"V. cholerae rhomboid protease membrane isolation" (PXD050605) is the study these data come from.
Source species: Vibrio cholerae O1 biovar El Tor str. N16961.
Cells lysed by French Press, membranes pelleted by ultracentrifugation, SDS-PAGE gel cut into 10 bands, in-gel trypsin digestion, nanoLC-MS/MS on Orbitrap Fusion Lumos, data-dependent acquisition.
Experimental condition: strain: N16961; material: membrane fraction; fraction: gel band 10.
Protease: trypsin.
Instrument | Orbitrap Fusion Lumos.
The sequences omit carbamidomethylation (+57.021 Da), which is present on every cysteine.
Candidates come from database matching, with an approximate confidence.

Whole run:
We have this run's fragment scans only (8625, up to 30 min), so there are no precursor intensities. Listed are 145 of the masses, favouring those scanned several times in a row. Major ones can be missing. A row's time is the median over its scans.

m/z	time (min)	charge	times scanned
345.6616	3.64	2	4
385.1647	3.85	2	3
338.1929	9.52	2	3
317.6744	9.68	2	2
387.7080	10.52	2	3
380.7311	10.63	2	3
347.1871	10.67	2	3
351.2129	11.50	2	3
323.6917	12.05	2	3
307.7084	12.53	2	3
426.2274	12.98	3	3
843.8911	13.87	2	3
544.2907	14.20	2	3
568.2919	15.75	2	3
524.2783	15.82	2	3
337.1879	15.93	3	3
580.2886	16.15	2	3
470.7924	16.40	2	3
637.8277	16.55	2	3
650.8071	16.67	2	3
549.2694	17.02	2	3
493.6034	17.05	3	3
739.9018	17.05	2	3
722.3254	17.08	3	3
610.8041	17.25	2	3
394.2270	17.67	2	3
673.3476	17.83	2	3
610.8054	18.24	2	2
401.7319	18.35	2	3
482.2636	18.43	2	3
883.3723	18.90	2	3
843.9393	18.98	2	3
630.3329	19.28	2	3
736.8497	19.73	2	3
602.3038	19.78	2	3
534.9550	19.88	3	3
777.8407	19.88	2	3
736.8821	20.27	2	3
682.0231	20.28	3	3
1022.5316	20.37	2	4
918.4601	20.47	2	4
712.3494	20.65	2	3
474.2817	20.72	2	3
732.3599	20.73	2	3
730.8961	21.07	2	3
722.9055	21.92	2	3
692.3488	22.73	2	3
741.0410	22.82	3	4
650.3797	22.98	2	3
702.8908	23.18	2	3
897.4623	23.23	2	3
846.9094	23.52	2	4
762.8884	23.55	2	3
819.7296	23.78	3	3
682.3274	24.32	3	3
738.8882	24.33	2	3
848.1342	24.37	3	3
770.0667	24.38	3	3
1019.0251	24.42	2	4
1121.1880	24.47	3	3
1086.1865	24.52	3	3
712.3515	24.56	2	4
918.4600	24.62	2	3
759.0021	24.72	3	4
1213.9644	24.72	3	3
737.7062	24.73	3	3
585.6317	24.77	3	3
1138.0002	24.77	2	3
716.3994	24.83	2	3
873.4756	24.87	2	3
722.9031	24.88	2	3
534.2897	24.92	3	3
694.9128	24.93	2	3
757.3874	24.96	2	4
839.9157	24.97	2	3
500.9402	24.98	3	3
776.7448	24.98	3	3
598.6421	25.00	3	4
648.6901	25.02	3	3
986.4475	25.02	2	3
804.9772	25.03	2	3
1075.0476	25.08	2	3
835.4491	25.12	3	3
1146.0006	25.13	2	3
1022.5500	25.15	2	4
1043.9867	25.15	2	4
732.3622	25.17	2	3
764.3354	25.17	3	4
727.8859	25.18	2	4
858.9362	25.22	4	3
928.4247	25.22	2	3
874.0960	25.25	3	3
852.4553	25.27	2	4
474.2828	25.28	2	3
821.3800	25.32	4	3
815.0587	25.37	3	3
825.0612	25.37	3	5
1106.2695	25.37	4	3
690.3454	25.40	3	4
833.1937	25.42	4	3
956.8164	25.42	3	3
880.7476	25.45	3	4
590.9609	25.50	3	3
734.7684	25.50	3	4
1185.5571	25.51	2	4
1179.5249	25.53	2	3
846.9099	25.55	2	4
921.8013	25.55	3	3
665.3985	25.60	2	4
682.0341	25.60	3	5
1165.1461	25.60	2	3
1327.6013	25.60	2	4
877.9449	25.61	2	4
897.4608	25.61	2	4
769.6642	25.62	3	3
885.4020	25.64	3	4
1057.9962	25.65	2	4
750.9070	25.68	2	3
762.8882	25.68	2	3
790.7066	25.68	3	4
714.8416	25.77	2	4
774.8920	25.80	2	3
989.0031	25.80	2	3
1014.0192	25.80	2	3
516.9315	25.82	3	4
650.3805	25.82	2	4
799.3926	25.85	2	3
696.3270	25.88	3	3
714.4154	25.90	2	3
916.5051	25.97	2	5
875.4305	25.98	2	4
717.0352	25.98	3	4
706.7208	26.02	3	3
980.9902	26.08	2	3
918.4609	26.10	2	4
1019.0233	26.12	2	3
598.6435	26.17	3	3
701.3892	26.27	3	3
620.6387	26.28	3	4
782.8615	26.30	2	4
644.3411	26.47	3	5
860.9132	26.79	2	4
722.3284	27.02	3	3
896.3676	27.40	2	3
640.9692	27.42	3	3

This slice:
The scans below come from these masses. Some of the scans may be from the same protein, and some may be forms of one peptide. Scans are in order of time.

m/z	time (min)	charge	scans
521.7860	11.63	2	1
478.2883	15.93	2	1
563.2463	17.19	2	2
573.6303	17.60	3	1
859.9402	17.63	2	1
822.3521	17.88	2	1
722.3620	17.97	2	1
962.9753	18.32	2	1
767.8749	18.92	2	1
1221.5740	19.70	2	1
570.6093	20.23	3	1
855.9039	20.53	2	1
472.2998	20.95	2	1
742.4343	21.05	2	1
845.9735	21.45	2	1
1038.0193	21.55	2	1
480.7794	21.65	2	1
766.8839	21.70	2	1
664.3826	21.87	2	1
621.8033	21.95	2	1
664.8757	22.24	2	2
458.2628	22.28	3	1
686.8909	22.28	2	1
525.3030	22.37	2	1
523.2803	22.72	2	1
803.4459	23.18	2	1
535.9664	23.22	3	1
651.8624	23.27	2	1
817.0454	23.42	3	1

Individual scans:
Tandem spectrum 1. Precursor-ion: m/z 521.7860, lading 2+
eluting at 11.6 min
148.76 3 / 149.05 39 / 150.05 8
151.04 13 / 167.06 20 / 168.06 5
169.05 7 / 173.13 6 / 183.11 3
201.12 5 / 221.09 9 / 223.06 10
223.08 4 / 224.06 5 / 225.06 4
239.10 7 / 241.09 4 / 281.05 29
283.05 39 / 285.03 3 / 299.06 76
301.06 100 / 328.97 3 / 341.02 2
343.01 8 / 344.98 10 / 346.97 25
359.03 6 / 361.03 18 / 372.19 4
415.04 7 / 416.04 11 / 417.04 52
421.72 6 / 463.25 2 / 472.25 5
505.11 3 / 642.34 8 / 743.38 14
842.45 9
Identified fragments:
173.13	a2+
183.11	b2-H2O+
201.12	b2+
372.19	y7++
421.72	y8++
463.25	y9-H2O++
472.25	y9++
642.34	y6+
743.38	y7+
842.45	y8+
Ranking: {"VTVTGSHSVR": "90%"}
From: Nucleoid-associated protein VC_1055 (VC_1055, Q9KT50)

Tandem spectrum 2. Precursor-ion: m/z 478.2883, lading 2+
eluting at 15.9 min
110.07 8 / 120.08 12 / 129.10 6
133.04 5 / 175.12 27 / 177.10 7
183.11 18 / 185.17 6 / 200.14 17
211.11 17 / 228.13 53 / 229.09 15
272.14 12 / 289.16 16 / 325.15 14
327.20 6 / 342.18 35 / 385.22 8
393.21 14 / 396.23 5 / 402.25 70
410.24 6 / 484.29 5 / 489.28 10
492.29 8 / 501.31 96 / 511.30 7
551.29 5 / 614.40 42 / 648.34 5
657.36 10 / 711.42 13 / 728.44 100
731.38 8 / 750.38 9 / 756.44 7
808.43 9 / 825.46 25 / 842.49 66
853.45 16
Identified fragments:
175.12	y1+
200.14	a2+
211.11	b2-NH3+
228.13	b2+
229.09	NN internal
272.14	y2-NH3+
289.16	y2+
325.15	b3-NH3+
327.20	NLV internal
342.18	b3+
385.22	y3-NH3+
402.25	y3+
484.29	y4-NH3+
501.31	y4+
614.40	y5+
711.42	y6-NH3+
728.44	y6+
825.46	y7-NH3+
842.49	y7+
Ranking: {"INNLVINR": "99%"}
From: glycerol-3-phosphate dehydrogenase (glpA, A0A0H3AEQ9)

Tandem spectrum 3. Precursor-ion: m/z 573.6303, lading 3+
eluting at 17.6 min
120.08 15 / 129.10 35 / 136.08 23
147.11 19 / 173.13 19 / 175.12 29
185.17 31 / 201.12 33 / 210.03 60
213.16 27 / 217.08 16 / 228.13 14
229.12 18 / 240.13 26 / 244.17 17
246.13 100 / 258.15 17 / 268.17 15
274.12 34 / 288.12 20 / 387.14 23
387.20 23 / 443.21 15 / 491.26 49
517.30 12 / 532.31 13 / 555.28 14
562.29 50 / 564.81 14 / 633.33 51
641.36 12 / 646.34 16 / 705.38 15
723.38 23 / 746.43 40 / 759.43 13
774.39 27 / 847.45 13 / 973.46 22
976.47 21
Identified fragments:
175.12	y1+
274.12	b2+
387.20	b3+
491.26	y5+
562.29	y6+
633.33	y7+
723.38	y14++
973.46	b8+
976.47	y10+
Ranking: {"CILVEKDDIAAGTTGR": "99%"}
From: glycerol-3-phosphate dehydrogenase (glpA, A0A0H3AEQ9)

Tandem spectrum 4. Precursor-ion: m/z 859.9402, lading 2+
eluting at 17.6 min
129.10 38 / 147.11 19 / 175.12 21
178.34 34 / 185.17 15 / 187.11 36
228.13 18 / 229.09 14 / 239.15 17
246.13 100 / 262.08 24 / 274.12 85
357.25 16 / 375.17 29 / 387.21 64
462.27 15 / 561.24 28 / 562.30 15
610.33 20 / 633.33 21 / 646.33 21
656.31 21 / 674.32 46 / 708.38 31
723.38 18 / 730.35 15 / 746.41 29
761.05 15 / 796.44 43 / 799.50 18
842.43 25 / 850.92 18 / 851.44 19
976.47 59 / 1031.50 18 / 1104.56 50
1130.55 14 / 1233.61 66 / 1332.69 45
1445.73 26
The same neutral mass as scan 3, in a different charge state and at about the same time. Recurring here: that scan's b2+, b3+, y1+, y6+, y7+, y10+ and y14++.
Identified fragments:
175.12	y1+
246.13	a2+
274.12	b2+
387.21	b3+
562.30	y6+
633.33	y7+
723.38	y14++
746.41	y8+
851.44	p-NH3++
976.47	y10+
1104.56	y11+
1233.61	y12+
1332.69	y13+
Ranking: {"CILVEKDDIAAGTTGR": "99%"}
From: glycerol-3-phosphate dehydrogenase (glpA, A0A0H3AEQ9)

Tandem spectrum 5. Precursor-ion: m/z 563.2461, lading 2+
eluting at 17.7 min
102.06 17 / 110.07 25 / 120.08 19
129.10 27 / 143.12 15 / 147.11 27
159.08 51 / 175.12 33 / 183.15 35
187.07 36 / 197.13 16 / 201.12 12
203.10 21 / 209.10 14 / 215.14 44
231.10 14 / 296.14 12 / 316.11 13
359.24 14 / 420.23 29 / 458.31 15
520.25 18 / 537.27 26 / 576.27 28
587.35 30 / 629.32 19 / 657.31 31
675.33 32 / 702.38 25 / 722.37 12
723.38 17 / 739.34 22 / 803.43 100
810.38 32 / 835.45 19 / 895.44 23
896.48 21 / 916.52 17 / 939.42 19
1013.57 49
Identified fragments:
102.06	imm(E)
129.10	y1-H2O+
147.11	y1+
159.08	a2+
187.07	b2+
316.11	b3+
810.38	y6+
939.42	y7+
Ranking: {"ADEYQADWK": "90%"}
From: Undecaprenyl-diphosphatase (uppP, Q9KUJ4)

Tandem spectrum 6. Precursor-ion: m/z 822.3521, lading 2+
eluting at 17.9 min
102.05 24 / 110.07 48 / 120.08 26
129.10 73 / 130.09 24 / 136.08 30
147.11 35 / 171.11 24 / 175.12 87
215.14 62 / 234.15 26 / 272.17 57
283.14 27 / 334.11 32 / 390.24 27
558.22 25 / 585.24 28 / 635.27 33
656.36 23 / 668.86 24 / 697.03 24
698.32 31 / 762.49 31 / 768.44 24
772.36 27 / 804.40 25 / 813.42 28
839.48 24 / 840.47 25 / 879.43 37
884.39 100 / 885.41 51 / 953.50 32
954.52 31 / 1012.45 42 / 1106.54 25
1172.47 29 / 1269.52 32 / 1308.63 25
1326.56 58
Identified fragments:
102.05	imm(E)
136.08	imm(Y)
171.11	b2+
175.12	y1+
585.24	y4+
635.27	y10++
698.32	y5+
884.39	y7+
1012.45	y8+
1172.47	y9+
1269.52	y10+
1326.56	y11+
Ranking: {"LGM[Oxidation]GPCQGELCSYR": "99%"}
From: glycerol-3-phosphate dehydrogenase (glpA, A0A0H3AEQ9)

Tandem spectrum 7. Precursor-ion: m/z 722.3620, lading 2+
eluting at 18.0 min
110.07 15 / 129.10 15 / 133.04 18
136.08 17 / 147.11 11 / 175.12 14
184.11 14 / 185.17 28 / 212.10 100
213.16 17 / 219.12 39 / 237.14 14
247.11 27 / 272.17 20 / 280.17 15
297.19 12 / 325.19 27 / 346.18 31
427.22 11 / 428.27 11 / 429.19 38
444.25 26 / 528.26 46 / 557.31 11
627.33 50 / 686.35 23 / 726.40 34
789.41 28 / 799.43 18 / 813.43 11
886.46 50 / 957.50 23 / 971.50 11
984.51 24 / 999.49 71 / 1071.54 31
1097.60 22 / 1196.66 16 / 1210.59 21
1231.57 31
Identified fragments:
133.04	imm(C(cam))
175.12	y1+
185.17	a2+
213.16	b2+
272.17	y2+
428.27	y4+
686.35	y6+
799.43	y7+
886.46	y8+
957.50	y9+
1071.54	y10+
1231.57	y11+
Ranking: {"VLCNASIEEGVPR": "90%"}
From: Ribonuclease PH (rph, Q9KVD6)
Likely also present: M[Oxidation]VVLSSHDLNAIK/2 at m/z 721.89, with y1+ 147.11, b2+ 247.11, b3+ 346.18, y9+ 984.51, y10+ 1097.60, y11+ 1196.66

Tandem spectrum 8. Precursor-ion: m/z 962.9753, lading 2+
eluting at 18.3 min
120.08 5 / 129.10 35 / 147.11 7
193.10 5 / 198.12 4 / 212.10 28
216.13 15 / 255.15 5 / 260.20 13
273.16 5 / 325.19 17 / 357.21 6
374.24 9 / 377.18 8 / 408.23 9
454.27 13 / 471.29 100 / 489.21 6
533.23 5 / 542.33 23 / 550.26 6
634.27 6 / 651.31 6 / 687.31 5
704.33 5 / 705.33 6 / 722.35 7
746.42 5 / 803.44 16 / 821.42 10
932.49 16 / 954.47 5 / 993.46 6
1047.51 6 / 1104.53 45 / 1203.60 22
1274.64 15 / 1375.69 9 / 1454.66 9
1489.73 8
Identified fragments:
120.08	imm(F)
129.10	y1-H2O+
147.11	y1+
198.12	b2-H2O+
212.10	PN internal
216.13	b2+
255.15	b3-H2O+
260.20	y2+
273.16	b3+
325.19	PNL internal
357.21	y3-NH3+
374.24	y3+
454.27	y4-NH3+
471.29	y4+
533.23	b5-NH3+
542.33	y5+
550.26	b5+
651.31	b6+
704.33	b7-H2O+
705.33	b7-NH3+
722.35	b7+
746.42	y7+
803.44	y8+
821.42	b8+
932.49	y9+
954.47	p-NH3++
993.46	b10+
1047.51	y10+
1104.53	y11+
1203.60	y12+
1274.64	y13+
1375.69	y14+
1454.66	b15+
1489.73	y15+
Ranking: {"SKGYNTAVGDEGGFAPNLK": "99%"}
From: Enolase (eno, Q9KPC5)

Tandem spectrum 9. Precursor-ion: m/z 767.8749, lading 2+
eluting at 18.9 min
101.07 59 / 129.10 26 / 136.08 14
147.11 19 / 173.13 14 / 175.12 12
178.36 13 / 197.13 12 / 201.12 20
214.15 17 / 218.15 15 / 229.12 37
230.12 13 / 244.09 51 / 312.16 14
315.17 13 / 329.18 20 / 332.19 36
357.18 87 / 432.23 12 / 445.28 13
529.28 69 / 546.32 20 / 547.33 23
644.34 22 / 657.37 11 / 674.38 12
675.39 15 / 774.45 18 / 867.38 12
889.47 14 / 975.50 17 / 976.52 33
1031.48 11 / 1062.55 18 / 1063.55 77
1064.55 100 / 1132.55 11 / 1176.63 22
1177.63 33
Identified fragments:
101.07	imm(Q)
129.10	y1-H2O+
147.11	y1+
432.23	y4+
529.28	y5+
1132.55	y11+
Ranking: {"MASITGGM[Oxidation]QLPPGMK": "90%"}
From: Nucleoid-associated protein VC_1055 (VC_1055, Q9KT50)

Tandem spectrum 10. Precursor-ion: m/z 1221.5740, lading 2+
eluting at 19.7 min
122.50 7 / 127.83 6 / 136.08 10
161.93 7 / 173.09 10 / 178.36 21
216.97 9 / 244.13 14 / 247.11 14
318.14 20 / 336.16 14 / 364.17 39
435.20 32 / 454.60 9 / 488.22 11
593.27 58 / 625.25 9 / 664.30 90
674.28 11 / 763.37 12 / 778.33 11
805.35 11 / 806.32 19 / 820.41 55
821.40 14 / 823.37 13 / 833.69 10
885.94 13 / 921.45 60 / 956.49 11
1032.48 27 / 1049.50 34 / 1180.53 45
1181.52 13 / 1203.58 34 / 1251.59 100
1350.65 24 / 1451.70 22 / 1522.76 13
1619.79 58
Identified fragments: no ion series assigned
Ranking: none found

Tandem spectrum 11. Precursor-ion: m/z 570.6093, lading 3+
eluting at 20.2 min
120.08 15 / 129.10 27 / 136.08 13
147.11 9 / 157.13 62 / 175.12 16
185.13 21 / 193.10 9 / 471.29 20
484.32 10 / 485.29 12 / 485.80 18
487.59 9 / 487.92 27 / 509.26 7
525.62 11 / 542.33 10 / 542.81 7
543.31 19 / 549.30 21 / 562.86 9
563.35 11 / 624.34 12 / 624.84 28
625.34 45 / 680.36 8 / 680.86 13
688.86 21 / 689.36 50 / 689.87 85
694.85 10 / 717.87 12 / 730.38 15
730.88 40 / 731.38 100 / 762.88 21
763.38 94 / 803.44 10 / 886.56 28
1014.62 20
Compared with scan 8, the neutral mass is about 215.13 Da lighter. Recurring here: scan 8's y1+, y4+, y5+ and y8+.
Identified fragments:
120.08	imm(F)
129.10	y1-H2O+
136.08	imm(Y)
147.11	y1+
193.10	a2+
471.29	y4+
542.33	y5+
803.44	y8+
Ranking: {"GYNTAVGDEGGFAPNLK": "90%"}
From: Enolase (eno, Q9KPC5)

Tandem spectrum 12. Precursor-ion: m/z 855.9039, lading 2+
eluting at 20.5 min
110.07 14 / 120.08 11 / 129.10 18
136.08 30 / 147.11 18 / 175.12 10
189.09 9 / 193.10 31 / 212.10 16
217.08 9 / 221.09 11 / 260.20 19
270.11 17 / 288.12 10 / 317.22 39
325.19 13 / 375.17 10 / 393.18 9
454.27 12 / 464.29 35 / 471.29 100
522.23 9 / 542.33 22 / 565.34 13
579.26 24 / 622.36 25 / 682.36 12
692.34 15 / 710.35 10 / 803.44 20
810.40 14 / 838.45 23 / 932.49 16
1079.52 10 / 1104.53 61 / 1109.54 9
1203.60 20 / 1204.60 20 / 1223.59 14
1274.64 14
Relative to scan 11, this peptide measures about 0.99 Da heavier. Recurring here: that scan's y1+, y4+, y5+ and y8+.
Identified fragments:
120.08	imm(F)
129.10	y1-H2O+
136.08	imm(Y)
147.11	y1+
189.09	N[Deamidated]T-CO internal
193.10	a2+
212.10	PN internal
217.08	N[Deamidated]T internal
221.09	b2+
260.20	y2+
325.19	PNL internal
454.27	y4-NH3+
471.29	y4+
542.33	y5+
803.44	y8+
932.49	y9+
1104.53	y11+
1203.60	y12+
1204.60	y12+ isotope
1274.64	y13+
Ranking: {"GYN[Deamidated]TAVGDEGGFAPNLK": "90%", "GYNTAVGDEGGFAPNLK with an M+1 precursor": "5%"}
From: Enolase (eno, Q9KPC5)

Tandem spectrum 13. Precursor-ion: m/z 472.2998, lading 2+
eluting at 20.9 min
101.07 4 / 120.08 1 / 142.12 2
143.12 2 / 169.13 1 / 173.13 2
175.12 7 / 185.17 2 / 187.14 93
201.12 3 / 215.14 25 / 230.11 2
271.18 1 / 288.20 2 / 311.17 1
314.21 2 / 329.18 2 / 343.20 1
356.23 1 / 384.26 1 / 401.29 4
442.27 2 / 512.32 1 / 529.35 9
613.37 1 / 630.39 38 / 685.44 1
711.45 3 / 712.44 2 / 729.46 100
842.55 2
Identified fragments:
101.07	imm(Q)
173.13	VT-CO internal
175.12	y1+
187.14	a2+
201.12	VT internal
215.14	b2+
230.11	TQ internal
271.18	y2-NH3+
288.20	y2+
311.17	VTQ-H2O internal
314.21	b3+
329.18	VTQ internal
343.20	TQL internal
356.23	y6-H2O++
384.26	y3-NH3+
401.29	y3+
442.27	IVTQ internal
512.32	y4-NH3+
529.35	y4+
613.37	y5-NH3+
630.39	y5+
711.45	y6-H2O+
712.44	y6-NH3+
729.46	y6+
842.55	y7+
Ranking: {"TIVTQLIR": "99%"}
From: glycerol-3-phosphate dehydrogenase (glpA, A0A0H3AEQ9)

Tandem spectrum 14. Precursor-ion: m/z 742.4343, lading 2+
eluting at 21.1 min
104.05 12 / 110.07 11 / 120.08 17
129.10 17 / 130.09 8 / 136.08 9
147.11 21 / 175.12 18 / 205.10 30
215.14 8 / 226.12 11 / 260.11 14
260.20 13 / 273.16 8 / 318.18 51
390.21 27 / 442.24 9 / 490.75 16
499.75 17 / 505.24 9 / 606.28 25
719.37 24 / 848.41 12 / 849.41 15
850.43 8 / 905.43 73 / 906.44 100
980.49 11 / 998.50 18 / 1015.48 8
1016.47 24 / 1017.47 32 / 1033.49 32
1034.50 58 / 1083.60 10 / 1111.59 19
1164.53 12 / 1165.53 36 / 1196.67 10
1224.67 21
Identified fragments:
129.10	y1-H2O+
130.09	y1-NH3+
147.11	y1+
260.20	y2+
390.21	b8-H2O++
442.24	b4+
490.75	b10-H2O++
499.75	b10++
980.49	b10-H2O+
998.50	b10+
1083.60	a11+
1111.59	b11+
1196.67	a12+
1224.67	b12+
Ranking: {"RGIDNGIANSILIK": "90%"}
From: Enolase (eno, Q9KPC5)
Likely also present: FGLMQGEITDNTR/2 at m/z 741.35, with y1+ 175.12, b2+ 205.10, b3+ 318.18, y4+ 505.24, y5+ 606.28, y6+ 719.37, y7+ 848.41, y8+ 905.43, y9+ 1033.49, y10+ 1164.53

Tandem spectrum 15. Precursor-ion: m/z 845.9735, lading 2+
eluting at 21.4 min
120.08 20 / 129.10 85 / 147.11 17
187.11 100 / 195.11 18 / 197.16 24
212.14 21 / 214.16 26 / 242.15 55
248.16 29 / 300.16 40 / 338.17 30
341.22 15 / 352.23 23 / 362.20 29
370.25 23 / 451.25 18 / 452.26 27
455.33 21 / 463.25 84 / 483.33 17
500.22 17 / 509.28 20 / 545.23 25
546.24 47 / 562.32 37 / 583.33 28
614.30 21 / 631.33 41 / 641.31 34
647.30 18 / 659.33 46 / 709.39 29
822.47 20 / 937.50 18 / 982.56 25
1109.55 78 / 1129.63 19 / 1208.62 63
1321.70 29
Identified fragments:
120.08	imm(F)
129.10	y1-H2O+
147.11	y1+
214.16	IQ-CO internal
242.15	IQ internal
248.16	y2+
341.22	QIV internal
352.23	b3-H2O+
362.20	y3+
370.25	b3+
455.33	a4+
463.25	y4+
483.33	b4+
562.32	y5+
709.39	y6+
822.47	y7+
937.50	y8+
982.56	b9+
1109.55	y10+
1129.63	b10+
1208.62	y11+
1321.70	y12+
Ranking: {"KIQIVGDDLFVTNTK": "99%"}
From: Enolase (eno, Q9KPC5)

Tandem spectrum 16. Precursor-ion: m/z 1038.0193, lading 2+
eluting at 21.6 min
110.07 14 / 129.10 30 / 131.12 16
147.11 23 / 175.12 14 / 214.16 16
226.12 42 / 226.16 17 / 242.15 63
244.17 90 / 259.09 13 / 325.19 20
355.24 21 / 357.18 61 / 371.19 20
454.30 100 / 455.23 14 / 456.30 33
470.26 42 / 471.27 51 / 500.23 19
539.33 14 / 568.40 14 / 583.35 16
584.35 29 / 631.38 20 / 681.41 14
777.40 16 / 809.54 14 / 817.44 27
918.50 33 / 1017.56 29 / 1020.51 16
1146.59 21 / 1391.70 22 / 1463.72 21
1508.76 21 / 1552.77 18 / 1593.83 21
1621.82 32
Identified fragments:
129.10	y1-H2O+
147.11	y1+
214.16	a2+
242.15	b2+
371.19	b3+
500.23	b4+
631.38	y7+
817.44	y9+
918.50	y10+
1017.56	y11+
1146.59	y12+
1391.70	y14+
Ranking: {"LQEEIANMEVTGESGAGLVK": "99%"}
From: Nucleoid-associated protein VC_1055 (VC_1055, Q9KT50)

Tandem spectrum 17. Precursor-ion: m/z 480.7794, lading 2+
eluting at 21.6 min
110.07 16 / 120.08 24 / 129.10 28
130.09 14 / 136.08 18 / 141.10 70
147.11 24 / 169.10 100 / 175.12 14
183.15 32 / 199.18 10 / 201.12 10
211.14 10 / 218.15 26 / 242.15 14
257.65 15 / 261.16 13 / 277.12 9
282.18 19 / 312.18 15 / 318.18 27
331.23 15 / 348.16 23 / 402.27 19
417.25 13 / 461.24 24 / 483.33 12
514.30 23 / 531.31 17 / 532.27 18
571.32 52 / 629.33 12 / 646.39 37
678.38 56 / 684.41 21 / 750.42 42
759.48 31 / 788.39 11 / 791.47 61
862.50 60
Identified fragments: no ion series assigned
Ranking: no confident match
Seems to contain ions of: KQILYLLGPVGGGK/3 at m/z 481.63, with y1+ 147.11, y3+ 261.16, y4+ 318.18, y5+ 417.25, b4+ 483.33, y6+ 514.30, y7+ 571.32, b5+ 646.39, y8+ 684.41, b6+ 759.48

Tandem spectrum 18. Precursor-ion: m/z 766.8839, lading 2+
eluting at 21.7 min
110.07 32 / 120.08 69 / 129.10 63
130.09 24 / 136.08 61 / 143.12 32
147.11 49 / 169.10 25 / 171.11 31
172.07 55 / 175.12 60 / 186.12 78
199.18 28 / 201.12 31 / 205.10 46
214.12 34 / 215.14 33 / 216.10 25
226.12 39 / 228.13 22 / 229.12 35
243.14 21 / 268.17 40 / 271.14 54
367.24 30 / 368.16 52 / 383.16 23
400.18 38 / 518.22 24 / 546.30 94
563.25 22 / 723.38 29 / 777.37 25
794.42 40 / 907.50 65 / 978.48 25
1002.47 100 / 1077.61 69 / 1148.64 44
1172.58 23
Identified fragments:
120.08	imm(F)
129.10	y1-H2O+
130.09	y1-NH3+
147.11	y1+
186.12	a2+
214.12	b2+
268.17	GLP internal
777.37	y7+
1002.47	y9+
1172.58	y11+
Ranking: {"NVFGLPQSDDLAEK": "90%"}
From: Iron-containing alcohol dehydrogenase (VC_A0702, Q9KLP1)

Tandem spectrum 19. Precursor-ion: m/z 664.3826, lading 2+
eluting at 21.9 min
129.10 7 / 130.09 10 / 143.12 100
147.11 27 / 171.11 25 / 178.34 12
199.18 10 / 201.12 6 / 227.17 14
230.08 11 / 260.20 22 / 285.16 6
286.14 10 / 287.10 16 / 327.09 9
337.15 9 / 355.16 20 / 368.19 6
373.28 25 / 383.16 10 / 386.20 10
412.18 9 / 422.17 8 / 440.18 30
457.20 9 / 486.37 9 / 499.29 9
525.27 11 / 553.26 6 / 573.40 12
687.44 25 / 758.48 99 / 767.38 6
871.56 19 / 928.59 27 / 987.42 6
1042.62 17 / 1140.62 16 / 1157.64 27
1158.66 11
Compared with scan 14, this peptide measures about 156.10 Da lighter. The peaks in common include that scan's y1+ and y2+. Moved by the same mass: that scan's b4+ to 286.14 (b3+ here).
Identified fragments:
129.10	y1-H2O+
130.09	y1-NH3+
143.12	a2+
147.11	y1+
171.11	b2+
199.18	IL-CO internal
201.12	SI internal
227.17	IL internal
230.08	DN internal
260.20	y2+
285.16	NGI internal
286.14	b3+
287.10	DNG internal
373.28	y3+
383.16	b4-NH3+
386.20	IANS internal
440.18	b5-NH3+
457.20	b5+
486.37	y4+
553.26	b6-NH3+
573.40	y5+
687.44	y6+
758.48	y7+
871.56	y8+
928.59	y9+
1042.62	y10+
1140.62	y11-NH3+
Ranking: {"GIDNGIANSILIK": "99%"}
From: Enolase (eno, Q9KPC5)

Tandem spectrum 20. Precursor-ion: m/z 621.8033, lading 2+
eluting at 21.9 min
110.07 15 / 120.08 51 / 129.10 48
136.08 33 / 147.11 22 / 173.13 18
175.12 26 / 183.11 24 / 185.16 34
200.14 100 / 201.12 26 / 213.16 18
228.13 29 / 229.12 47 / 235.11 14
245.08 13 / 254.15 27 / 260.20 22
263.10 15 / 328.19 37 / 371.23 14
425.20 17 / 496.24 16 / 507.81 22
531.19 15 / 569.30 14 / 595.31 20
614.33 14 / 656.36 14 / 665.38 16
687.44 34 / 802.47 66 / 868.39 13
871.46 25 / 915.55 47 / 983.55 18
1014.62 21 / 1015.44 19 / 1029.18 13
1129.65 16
Identified fragments:
120.08	imm(F)
136.08	imm(Y)
200.14	a2+
228.13	b2+
425.20	y3+
496.24	y4+
595.31	y5+
868.39	y8+
Ranking: {"NLFDSAVAKYD": "99%"}
From: Type IIA topoisomerase, B subunit (VC_1538, Q9KRU6)

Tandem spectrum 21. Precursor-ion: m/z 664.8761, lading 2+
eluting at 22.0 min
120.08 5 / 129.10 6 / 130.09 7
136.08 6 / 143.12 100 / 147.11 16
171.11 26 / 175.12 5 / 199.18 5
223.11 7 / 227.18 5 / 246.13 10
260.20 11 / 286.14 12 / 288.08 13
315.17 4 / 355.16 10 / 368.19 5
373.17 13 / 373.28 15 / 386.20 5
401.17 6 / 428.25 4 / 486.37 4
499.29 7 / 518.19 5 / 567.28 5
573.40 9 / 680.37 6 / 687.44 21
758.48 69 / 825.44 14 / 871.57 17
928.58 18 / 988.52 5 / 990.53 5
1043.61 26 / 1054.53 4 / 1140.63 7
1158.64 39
Compared with scan 19, the neutral mass is about 0.99 Da heavier. Recurring here: scan 19's y2+, y3+, y4+, y5+, y6+, y7+, y8+ and y9+. Shifted by that mass: scan 19's y10+ to 1043.61.
Identified fragments:
129.10	y1-H2O+
130.09	y1-NH3+
143.12	a2+
147.11	y1+
171.11	b2+
199.18	IL-CO internal
227.18	IL internal
260.20	y2+
286.14	b3+
288.08	DN[Deamidated]G internal
315.17	NSI internal
373.17	a4+
373.28	y3+
386.20	IANS internal
401.17	b4+
428.25	NSIL internal
486.37	y4+
573.40	y5+
687.44	y6+
758.48	y7+
871.57	y8+
928.58	y9+
1043.61	y10+
1140.63	y11-H2O+
1158.64	y11+
Ranking: {"GIDN[Deamidated]GIANSILIK": "99%"}
From: Enolase (eno, Q9KPC5)

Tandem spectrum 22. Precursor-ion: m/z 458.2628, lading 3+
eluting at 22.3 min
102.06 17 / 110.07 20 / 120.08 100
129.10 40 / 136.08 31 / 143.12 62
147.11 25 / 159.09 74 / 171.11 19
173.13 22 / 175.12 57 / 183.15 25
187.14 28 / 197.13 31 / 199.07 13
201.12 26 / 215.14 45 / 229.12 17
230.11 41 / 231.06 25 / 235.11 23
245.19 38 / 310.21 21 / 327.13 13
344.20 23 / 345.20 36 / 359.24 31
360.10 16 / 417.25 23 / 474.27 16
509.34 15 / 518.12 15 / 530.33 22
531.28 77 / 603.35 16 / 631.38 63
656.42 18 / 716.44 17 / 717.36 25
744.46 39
Identified fragments:
120.08	imm(F)
143.12	a2+
159.09	imm(W)
171.11	b2+
175.12	y1+
359.24	y3+
474.27	y4+
509.34	b5+
531.28	y5+
656.42	b6+
717.36	y6+
Ranking: {"GIKPIFWGDALR": "99%"}
From: glycerol-3-phosphate dehydrogenase (glpA, A0A0H3AEQ9)

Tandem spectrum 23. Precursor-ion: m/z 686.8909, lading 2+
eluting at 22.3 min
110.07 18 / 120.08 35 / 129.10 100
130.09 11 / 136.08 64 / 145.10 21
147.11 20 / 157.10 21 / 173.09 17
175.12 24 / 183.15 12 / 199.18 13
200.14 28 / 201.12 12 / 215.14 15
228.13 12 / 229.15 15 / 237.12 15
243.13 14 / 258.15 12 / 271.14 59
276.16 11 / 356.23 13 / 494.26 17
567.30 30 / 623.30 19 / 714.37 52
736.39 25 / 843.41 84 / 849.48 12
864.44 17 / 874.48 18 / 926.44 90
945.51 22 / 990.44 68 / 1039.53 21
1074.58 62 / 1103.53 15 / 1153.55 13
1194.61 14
Identified fragments:
120.08	imm(F)
175.12	y1+
864.44	y7+
1074.58	y9+
Ranking: {"GIKPIFWGDALR": "90%"}
From: glycerol-3-phosphate dehydrogenase (glpA, A0A0H3AEQ9)

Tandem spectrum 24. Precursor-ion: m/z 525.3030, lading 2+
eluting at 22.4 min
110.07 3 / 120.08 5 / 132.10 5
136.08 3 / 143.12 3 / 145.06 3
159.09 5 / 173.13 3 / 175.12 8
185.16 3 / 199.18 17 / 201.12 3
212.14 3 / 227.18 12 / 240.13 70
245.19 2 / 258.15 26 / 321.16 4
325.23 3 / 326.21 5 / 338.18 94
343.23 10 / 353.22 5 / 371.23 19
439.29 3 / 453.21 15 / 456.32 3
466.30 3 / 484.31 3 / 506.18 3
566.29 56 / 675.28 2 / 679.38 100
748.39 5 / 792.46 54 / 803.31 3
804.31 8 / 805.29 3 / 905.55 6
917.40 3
Identified fragments:
136.08	imm(Y)
145.06	b2+
173.13	SL-CO internal
175.12	y1+
199.18	LL-CO internal
201.12	SL internal
227.18	LL internal
240.13	b3-H2O+
258.15	b3+
321.16	y2-NH3+
338.18	y2+
343.23	a4+
353.22	b4-H2O+
371.23	b4+
453.21	y3+
456.32	a5+
466.30	b5-H2O+
484.31	b5+
566.29	y4+
679.38	y5+
792.46	y6+
905.55	y7+
Ranking: {"GSLLILDYR": "99%"}
From: glycerol-3-phosphate dehydrogenase (glpA, A0A0H3AEQ9)

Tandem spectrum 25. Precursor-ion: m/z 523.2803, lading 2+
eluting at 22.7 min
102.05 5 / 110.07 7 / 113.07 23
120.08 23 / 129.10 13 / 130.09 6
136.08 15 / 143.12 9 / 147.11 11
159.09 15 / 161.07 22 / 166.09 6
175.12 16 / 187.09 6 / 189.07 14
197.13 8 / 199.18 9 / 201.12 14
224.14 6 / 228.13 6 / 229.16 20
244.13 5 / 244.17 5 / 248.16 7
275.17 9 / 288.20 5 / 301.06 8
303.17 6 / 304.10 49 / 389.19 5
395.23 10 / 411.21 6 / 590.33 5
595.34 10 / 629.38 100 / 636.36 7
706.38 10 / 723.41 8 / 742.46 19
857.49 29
Identified fragments:
161.07	a2+
175.12	y1+
189.07	b2+
288.20	y2+
304.10	b3+
629.38	y5+
742.46	y6+
857.49	y7+
Ranking: {"GMDLPLMIR": "99%"}
From: 7-cyano-7-deazaguanine synthase (queC, Q9KS93)

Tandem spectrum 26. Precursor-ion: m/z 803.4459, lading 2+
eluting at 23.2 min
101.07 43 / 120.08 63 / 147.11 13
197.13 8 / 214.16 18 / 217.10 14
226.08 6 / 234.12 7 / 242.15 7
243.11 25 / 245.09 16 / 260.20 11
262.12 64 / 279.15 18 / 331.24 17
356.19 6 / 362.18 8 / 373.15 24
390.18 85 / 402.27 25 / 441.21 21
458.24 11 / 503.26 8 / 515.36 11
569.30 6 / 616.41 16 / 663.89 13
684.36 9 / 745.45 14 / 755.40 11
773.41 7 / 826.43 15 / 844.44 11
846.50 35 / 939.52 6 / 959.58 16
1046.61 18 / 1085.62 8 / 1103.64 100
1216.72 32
Identified fragments:
101.07	imm(Q)
120.08	imm(F)
147.11	y1+
214.16	QI-CO internal
234.12	a2+
242.15	QI internal
243.11	NQ internal
245.09	b2-NH3+
260.20	y2+
262.12	b2+
331.24	y3+
356.19	NQI internal
362.18	a3+
373.15	b3-NH3+
390.18	b3+
402.27	y4+
503.26	b4+
515.36	y5+
616.41	y6+
663.89	y13-H2O++
745.45	y7+
846.50	y8+
959.58	y9+
1046.61	y10+
1085.62	y11-H2O+
1103.64	y11+
1216.72	y12+
Ranking: {"FNQIGSLTETLAAIK": "99%"}
From: Enolase (eno, Q9KPC5)

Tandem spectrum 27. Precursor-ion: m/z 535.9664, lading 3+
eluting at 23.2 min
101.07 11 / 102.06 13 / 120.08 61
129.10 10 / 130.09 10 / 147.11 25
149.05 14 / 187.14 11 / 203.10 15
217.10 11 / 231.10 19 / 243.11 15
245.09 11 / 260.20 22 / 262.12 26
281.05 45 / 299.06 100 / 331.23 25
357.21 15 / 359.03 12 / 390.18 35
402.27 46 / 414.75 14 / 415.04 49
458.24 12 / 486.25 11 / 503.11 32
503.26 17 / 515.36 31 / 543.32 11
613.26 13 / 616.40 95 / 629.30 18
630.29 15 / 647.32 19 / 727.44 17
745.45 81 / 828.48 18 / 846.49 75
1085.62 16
The same neutral mass as scan 26, in a different charge state and at about the same time. The peaks in common include that scan's y1+, y2+, y3+, y4+, y5+, y6+, y7+ and y8+.
Identified fragments:
101.07	imm(Q)
102.06	imm(E)
120.08	imm(F)
129.10	y1-H2O+
130.09	y1-NH3+
147.11	y1+
203.10	TE-CO internal
231.10	TE internal
243.11	NQ internal
245.09	b2-NH3+
260.20	y2+
262.12	b2+
331.23	y3+
357.21	TLAA internal
390.18	b3+
402.27	y4+
414.75	y8-H2O++
503.26	b4+
515.36	y5+
616.40	y6+
629.30	b6-H2O+
630.29	b6-NH3+
647.32	b6+
727.44	y7-H2O+
745.45	y7+
828.48	y8-H2O+
846.49	y8+
1085.62	y11-H2O+
Ranking: {"FNQIGSLTETLAAIK": "99%"}
From: Enolase (eno, Q9KPC5)

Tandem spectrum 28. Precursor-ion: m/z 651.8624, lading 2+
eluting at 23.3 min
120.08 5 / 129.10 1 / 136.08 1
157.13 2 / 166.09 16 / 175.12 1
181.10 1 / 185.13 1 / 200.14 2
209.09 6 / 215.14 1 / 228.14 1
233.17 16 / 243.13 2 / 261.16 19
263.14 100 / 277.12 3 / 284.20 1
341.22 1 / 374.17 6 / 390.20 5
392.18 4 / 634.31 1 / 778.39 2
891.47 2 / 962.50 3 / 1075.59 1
Identified fragments:
120.08	imm(F)
175.12	y1+
200.14	a2+
228.14	b2+
341.22	b3+
778.39	y7+
891.47	y8+
962.50	y9+
1075.59	y10+
Ranking: {"NLLALGADFVNR": "90%"}
From: Iron-containing alcohol dehydrogenase (VC_A0702, Q9KLP1)

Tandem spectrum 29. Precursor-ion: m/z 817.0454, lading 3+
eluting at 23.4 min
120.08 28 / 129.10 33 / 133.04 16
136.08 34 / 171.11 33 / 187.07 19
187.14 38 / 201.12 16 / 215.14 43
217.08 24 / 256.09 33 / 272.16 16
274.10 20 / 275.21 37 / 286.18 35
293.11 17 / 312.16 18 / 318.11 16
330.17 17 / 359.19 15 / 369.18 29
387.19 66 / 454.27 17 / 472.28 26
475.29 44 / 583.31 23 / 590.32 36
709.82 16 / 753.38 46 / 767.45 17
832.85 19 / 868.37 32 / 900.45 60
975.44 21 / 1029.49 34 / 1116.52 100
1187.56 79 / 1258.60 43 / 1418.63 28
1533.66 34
Identified fragments:
120.08	imm(F)
129.10	y1-H2O+
133.04	imm(C(cam))
136.08	imm(Y)
171.11	b2+
187.07	DA internal
187.14	IT-CO internal
215.14	IT internal
217.08	TD internal
256.09	GTD-H2O internal
272.16	b3+
274.10	GTD internal
275.21	y2+
286.18	TLA internal
312.16	TDI-H2O internal
318.11	AMD internal
330.17	TDI internal
359.19	a4+
369.18	b4-H2O+
387.19	b4+
475.29	y4+
583.31	b6-H2O+
590.32	y5+
709.82	y12++
753.38	y6+
832.85	y14++
868.37	y15++
900.45	y7+
975.44	y17++
1029.49	y8+
1116.52	y9+
1187.56	y10+
1258.60	y11+
1418.63	y12+
1533.66	y13+
Ranking: {"LGTDITLAMDCAASEFYDAEKK": "99%"}
From: Enolase (eno, Q9KPC5)

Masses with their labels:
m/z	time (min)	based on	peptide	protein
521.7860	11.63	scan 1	VTVTGSHSVR	VC_1055
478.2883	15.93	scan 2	INNLVINR	glpA
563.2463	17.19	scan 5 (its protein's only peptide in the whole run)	ADEYQADWK	uppP (rests on one peptide)
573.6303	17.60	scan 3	CILVEKDDIAAGTTGR	glpA
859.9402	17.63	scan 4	CILVEKDDIAAGTTGR	glpA
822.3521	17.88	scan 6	LGM[Oxidation]GPCQGELCSYR	glpA
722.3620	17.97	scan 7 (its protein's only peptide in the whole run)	VLCNASIEEGVPR	rph (rests on one peptide)
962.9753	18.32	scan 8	SKGYNTAVGDEGGFAPNLK	eno
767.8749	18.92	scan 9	MASITGGM[Oxidation]QLPPGMK	VC_1055
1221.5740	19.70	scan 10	unassigned	-
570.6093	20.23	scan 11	GYNTAVGDEGGFAPNLK	eno
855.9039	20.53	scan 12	GYN[Deamidated]TAVGDEGGFAPNLK	eno
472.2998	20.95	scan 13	TIVTQLIR	glpA
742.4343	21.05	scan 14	RGIDNGIANSILIK	eno
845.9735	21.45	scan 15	KIQIVGDDLFVTNTK	eno
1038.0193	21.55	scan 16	LQEEIANMEVTGESGAGLVK	VC_1055
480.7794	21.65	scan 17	unassigned	-
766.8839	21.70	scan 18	NVFGLPQSDDLAEK	Iron-containing alcohol dehydrogenase (Q9KLP1)
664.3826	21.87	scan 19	GIDNGIANSILIK	eno
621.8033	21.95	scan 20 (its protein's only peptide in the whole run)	NLFDSAVAKYD	Type IIA topoisomerase, B subunit (Q9KRU6) (rests on one peptide)
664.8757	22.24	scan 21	GIDN[Deamidated]GIANSILIK	eno
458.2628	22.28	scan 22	GIKPIFWGDALR	glpA
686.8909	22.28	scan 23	GIKPIFWGDALR	glpA
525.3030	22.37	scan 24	GSLLILDYR	glpA
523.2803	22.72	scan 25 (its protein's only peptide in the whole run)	GMDLPLMIR	queC (rests on one peptide)
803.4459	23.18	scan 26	FNQIGSLTETLAAIK	eno
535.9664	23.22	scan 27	FNQIGSLTETLAAIK	eno
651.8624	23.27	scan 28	NLLALGADFVNR	Iron-containing alcohol dehydrogenase (Q9KLP1)
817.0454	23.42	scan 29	LGTDITLAMDCAASEFYDAEKK	eno

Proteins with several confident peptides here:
- Scans 1, 9 and 16: 3 peptides of Nucleoid-associated protein VC_1055 (VC_1055, Q9KT50). These scans cover residues 24-53 and 92-106 of its 109 residues.
- Scans 2, 3, 4, 6, 13, 22, 23 and 24: 6 peptides of glycerol-3-phosphate dehydrogenase (glpA, A0A0H3AEQ9). These scans cover residues 34-49, 172-179, 231-247, 464-477 and 507-518 of its 547 residues.
- Scans 8, 11, 12, 14, 15, 19, 21, 26, 27 and 29: 7 peptides of Enolase (eno, Q9KPC5). These scans cover residues 199-217, 237-258, 312-326 and 330-358 of its 433 residues.
- Scans 18 and 28: 2 peptides of Iron-containing alcohol dehydrogenase (VC_A0702, Q9KLP1). These scans cover residues 219-230 and 305-318 of its 382 residues.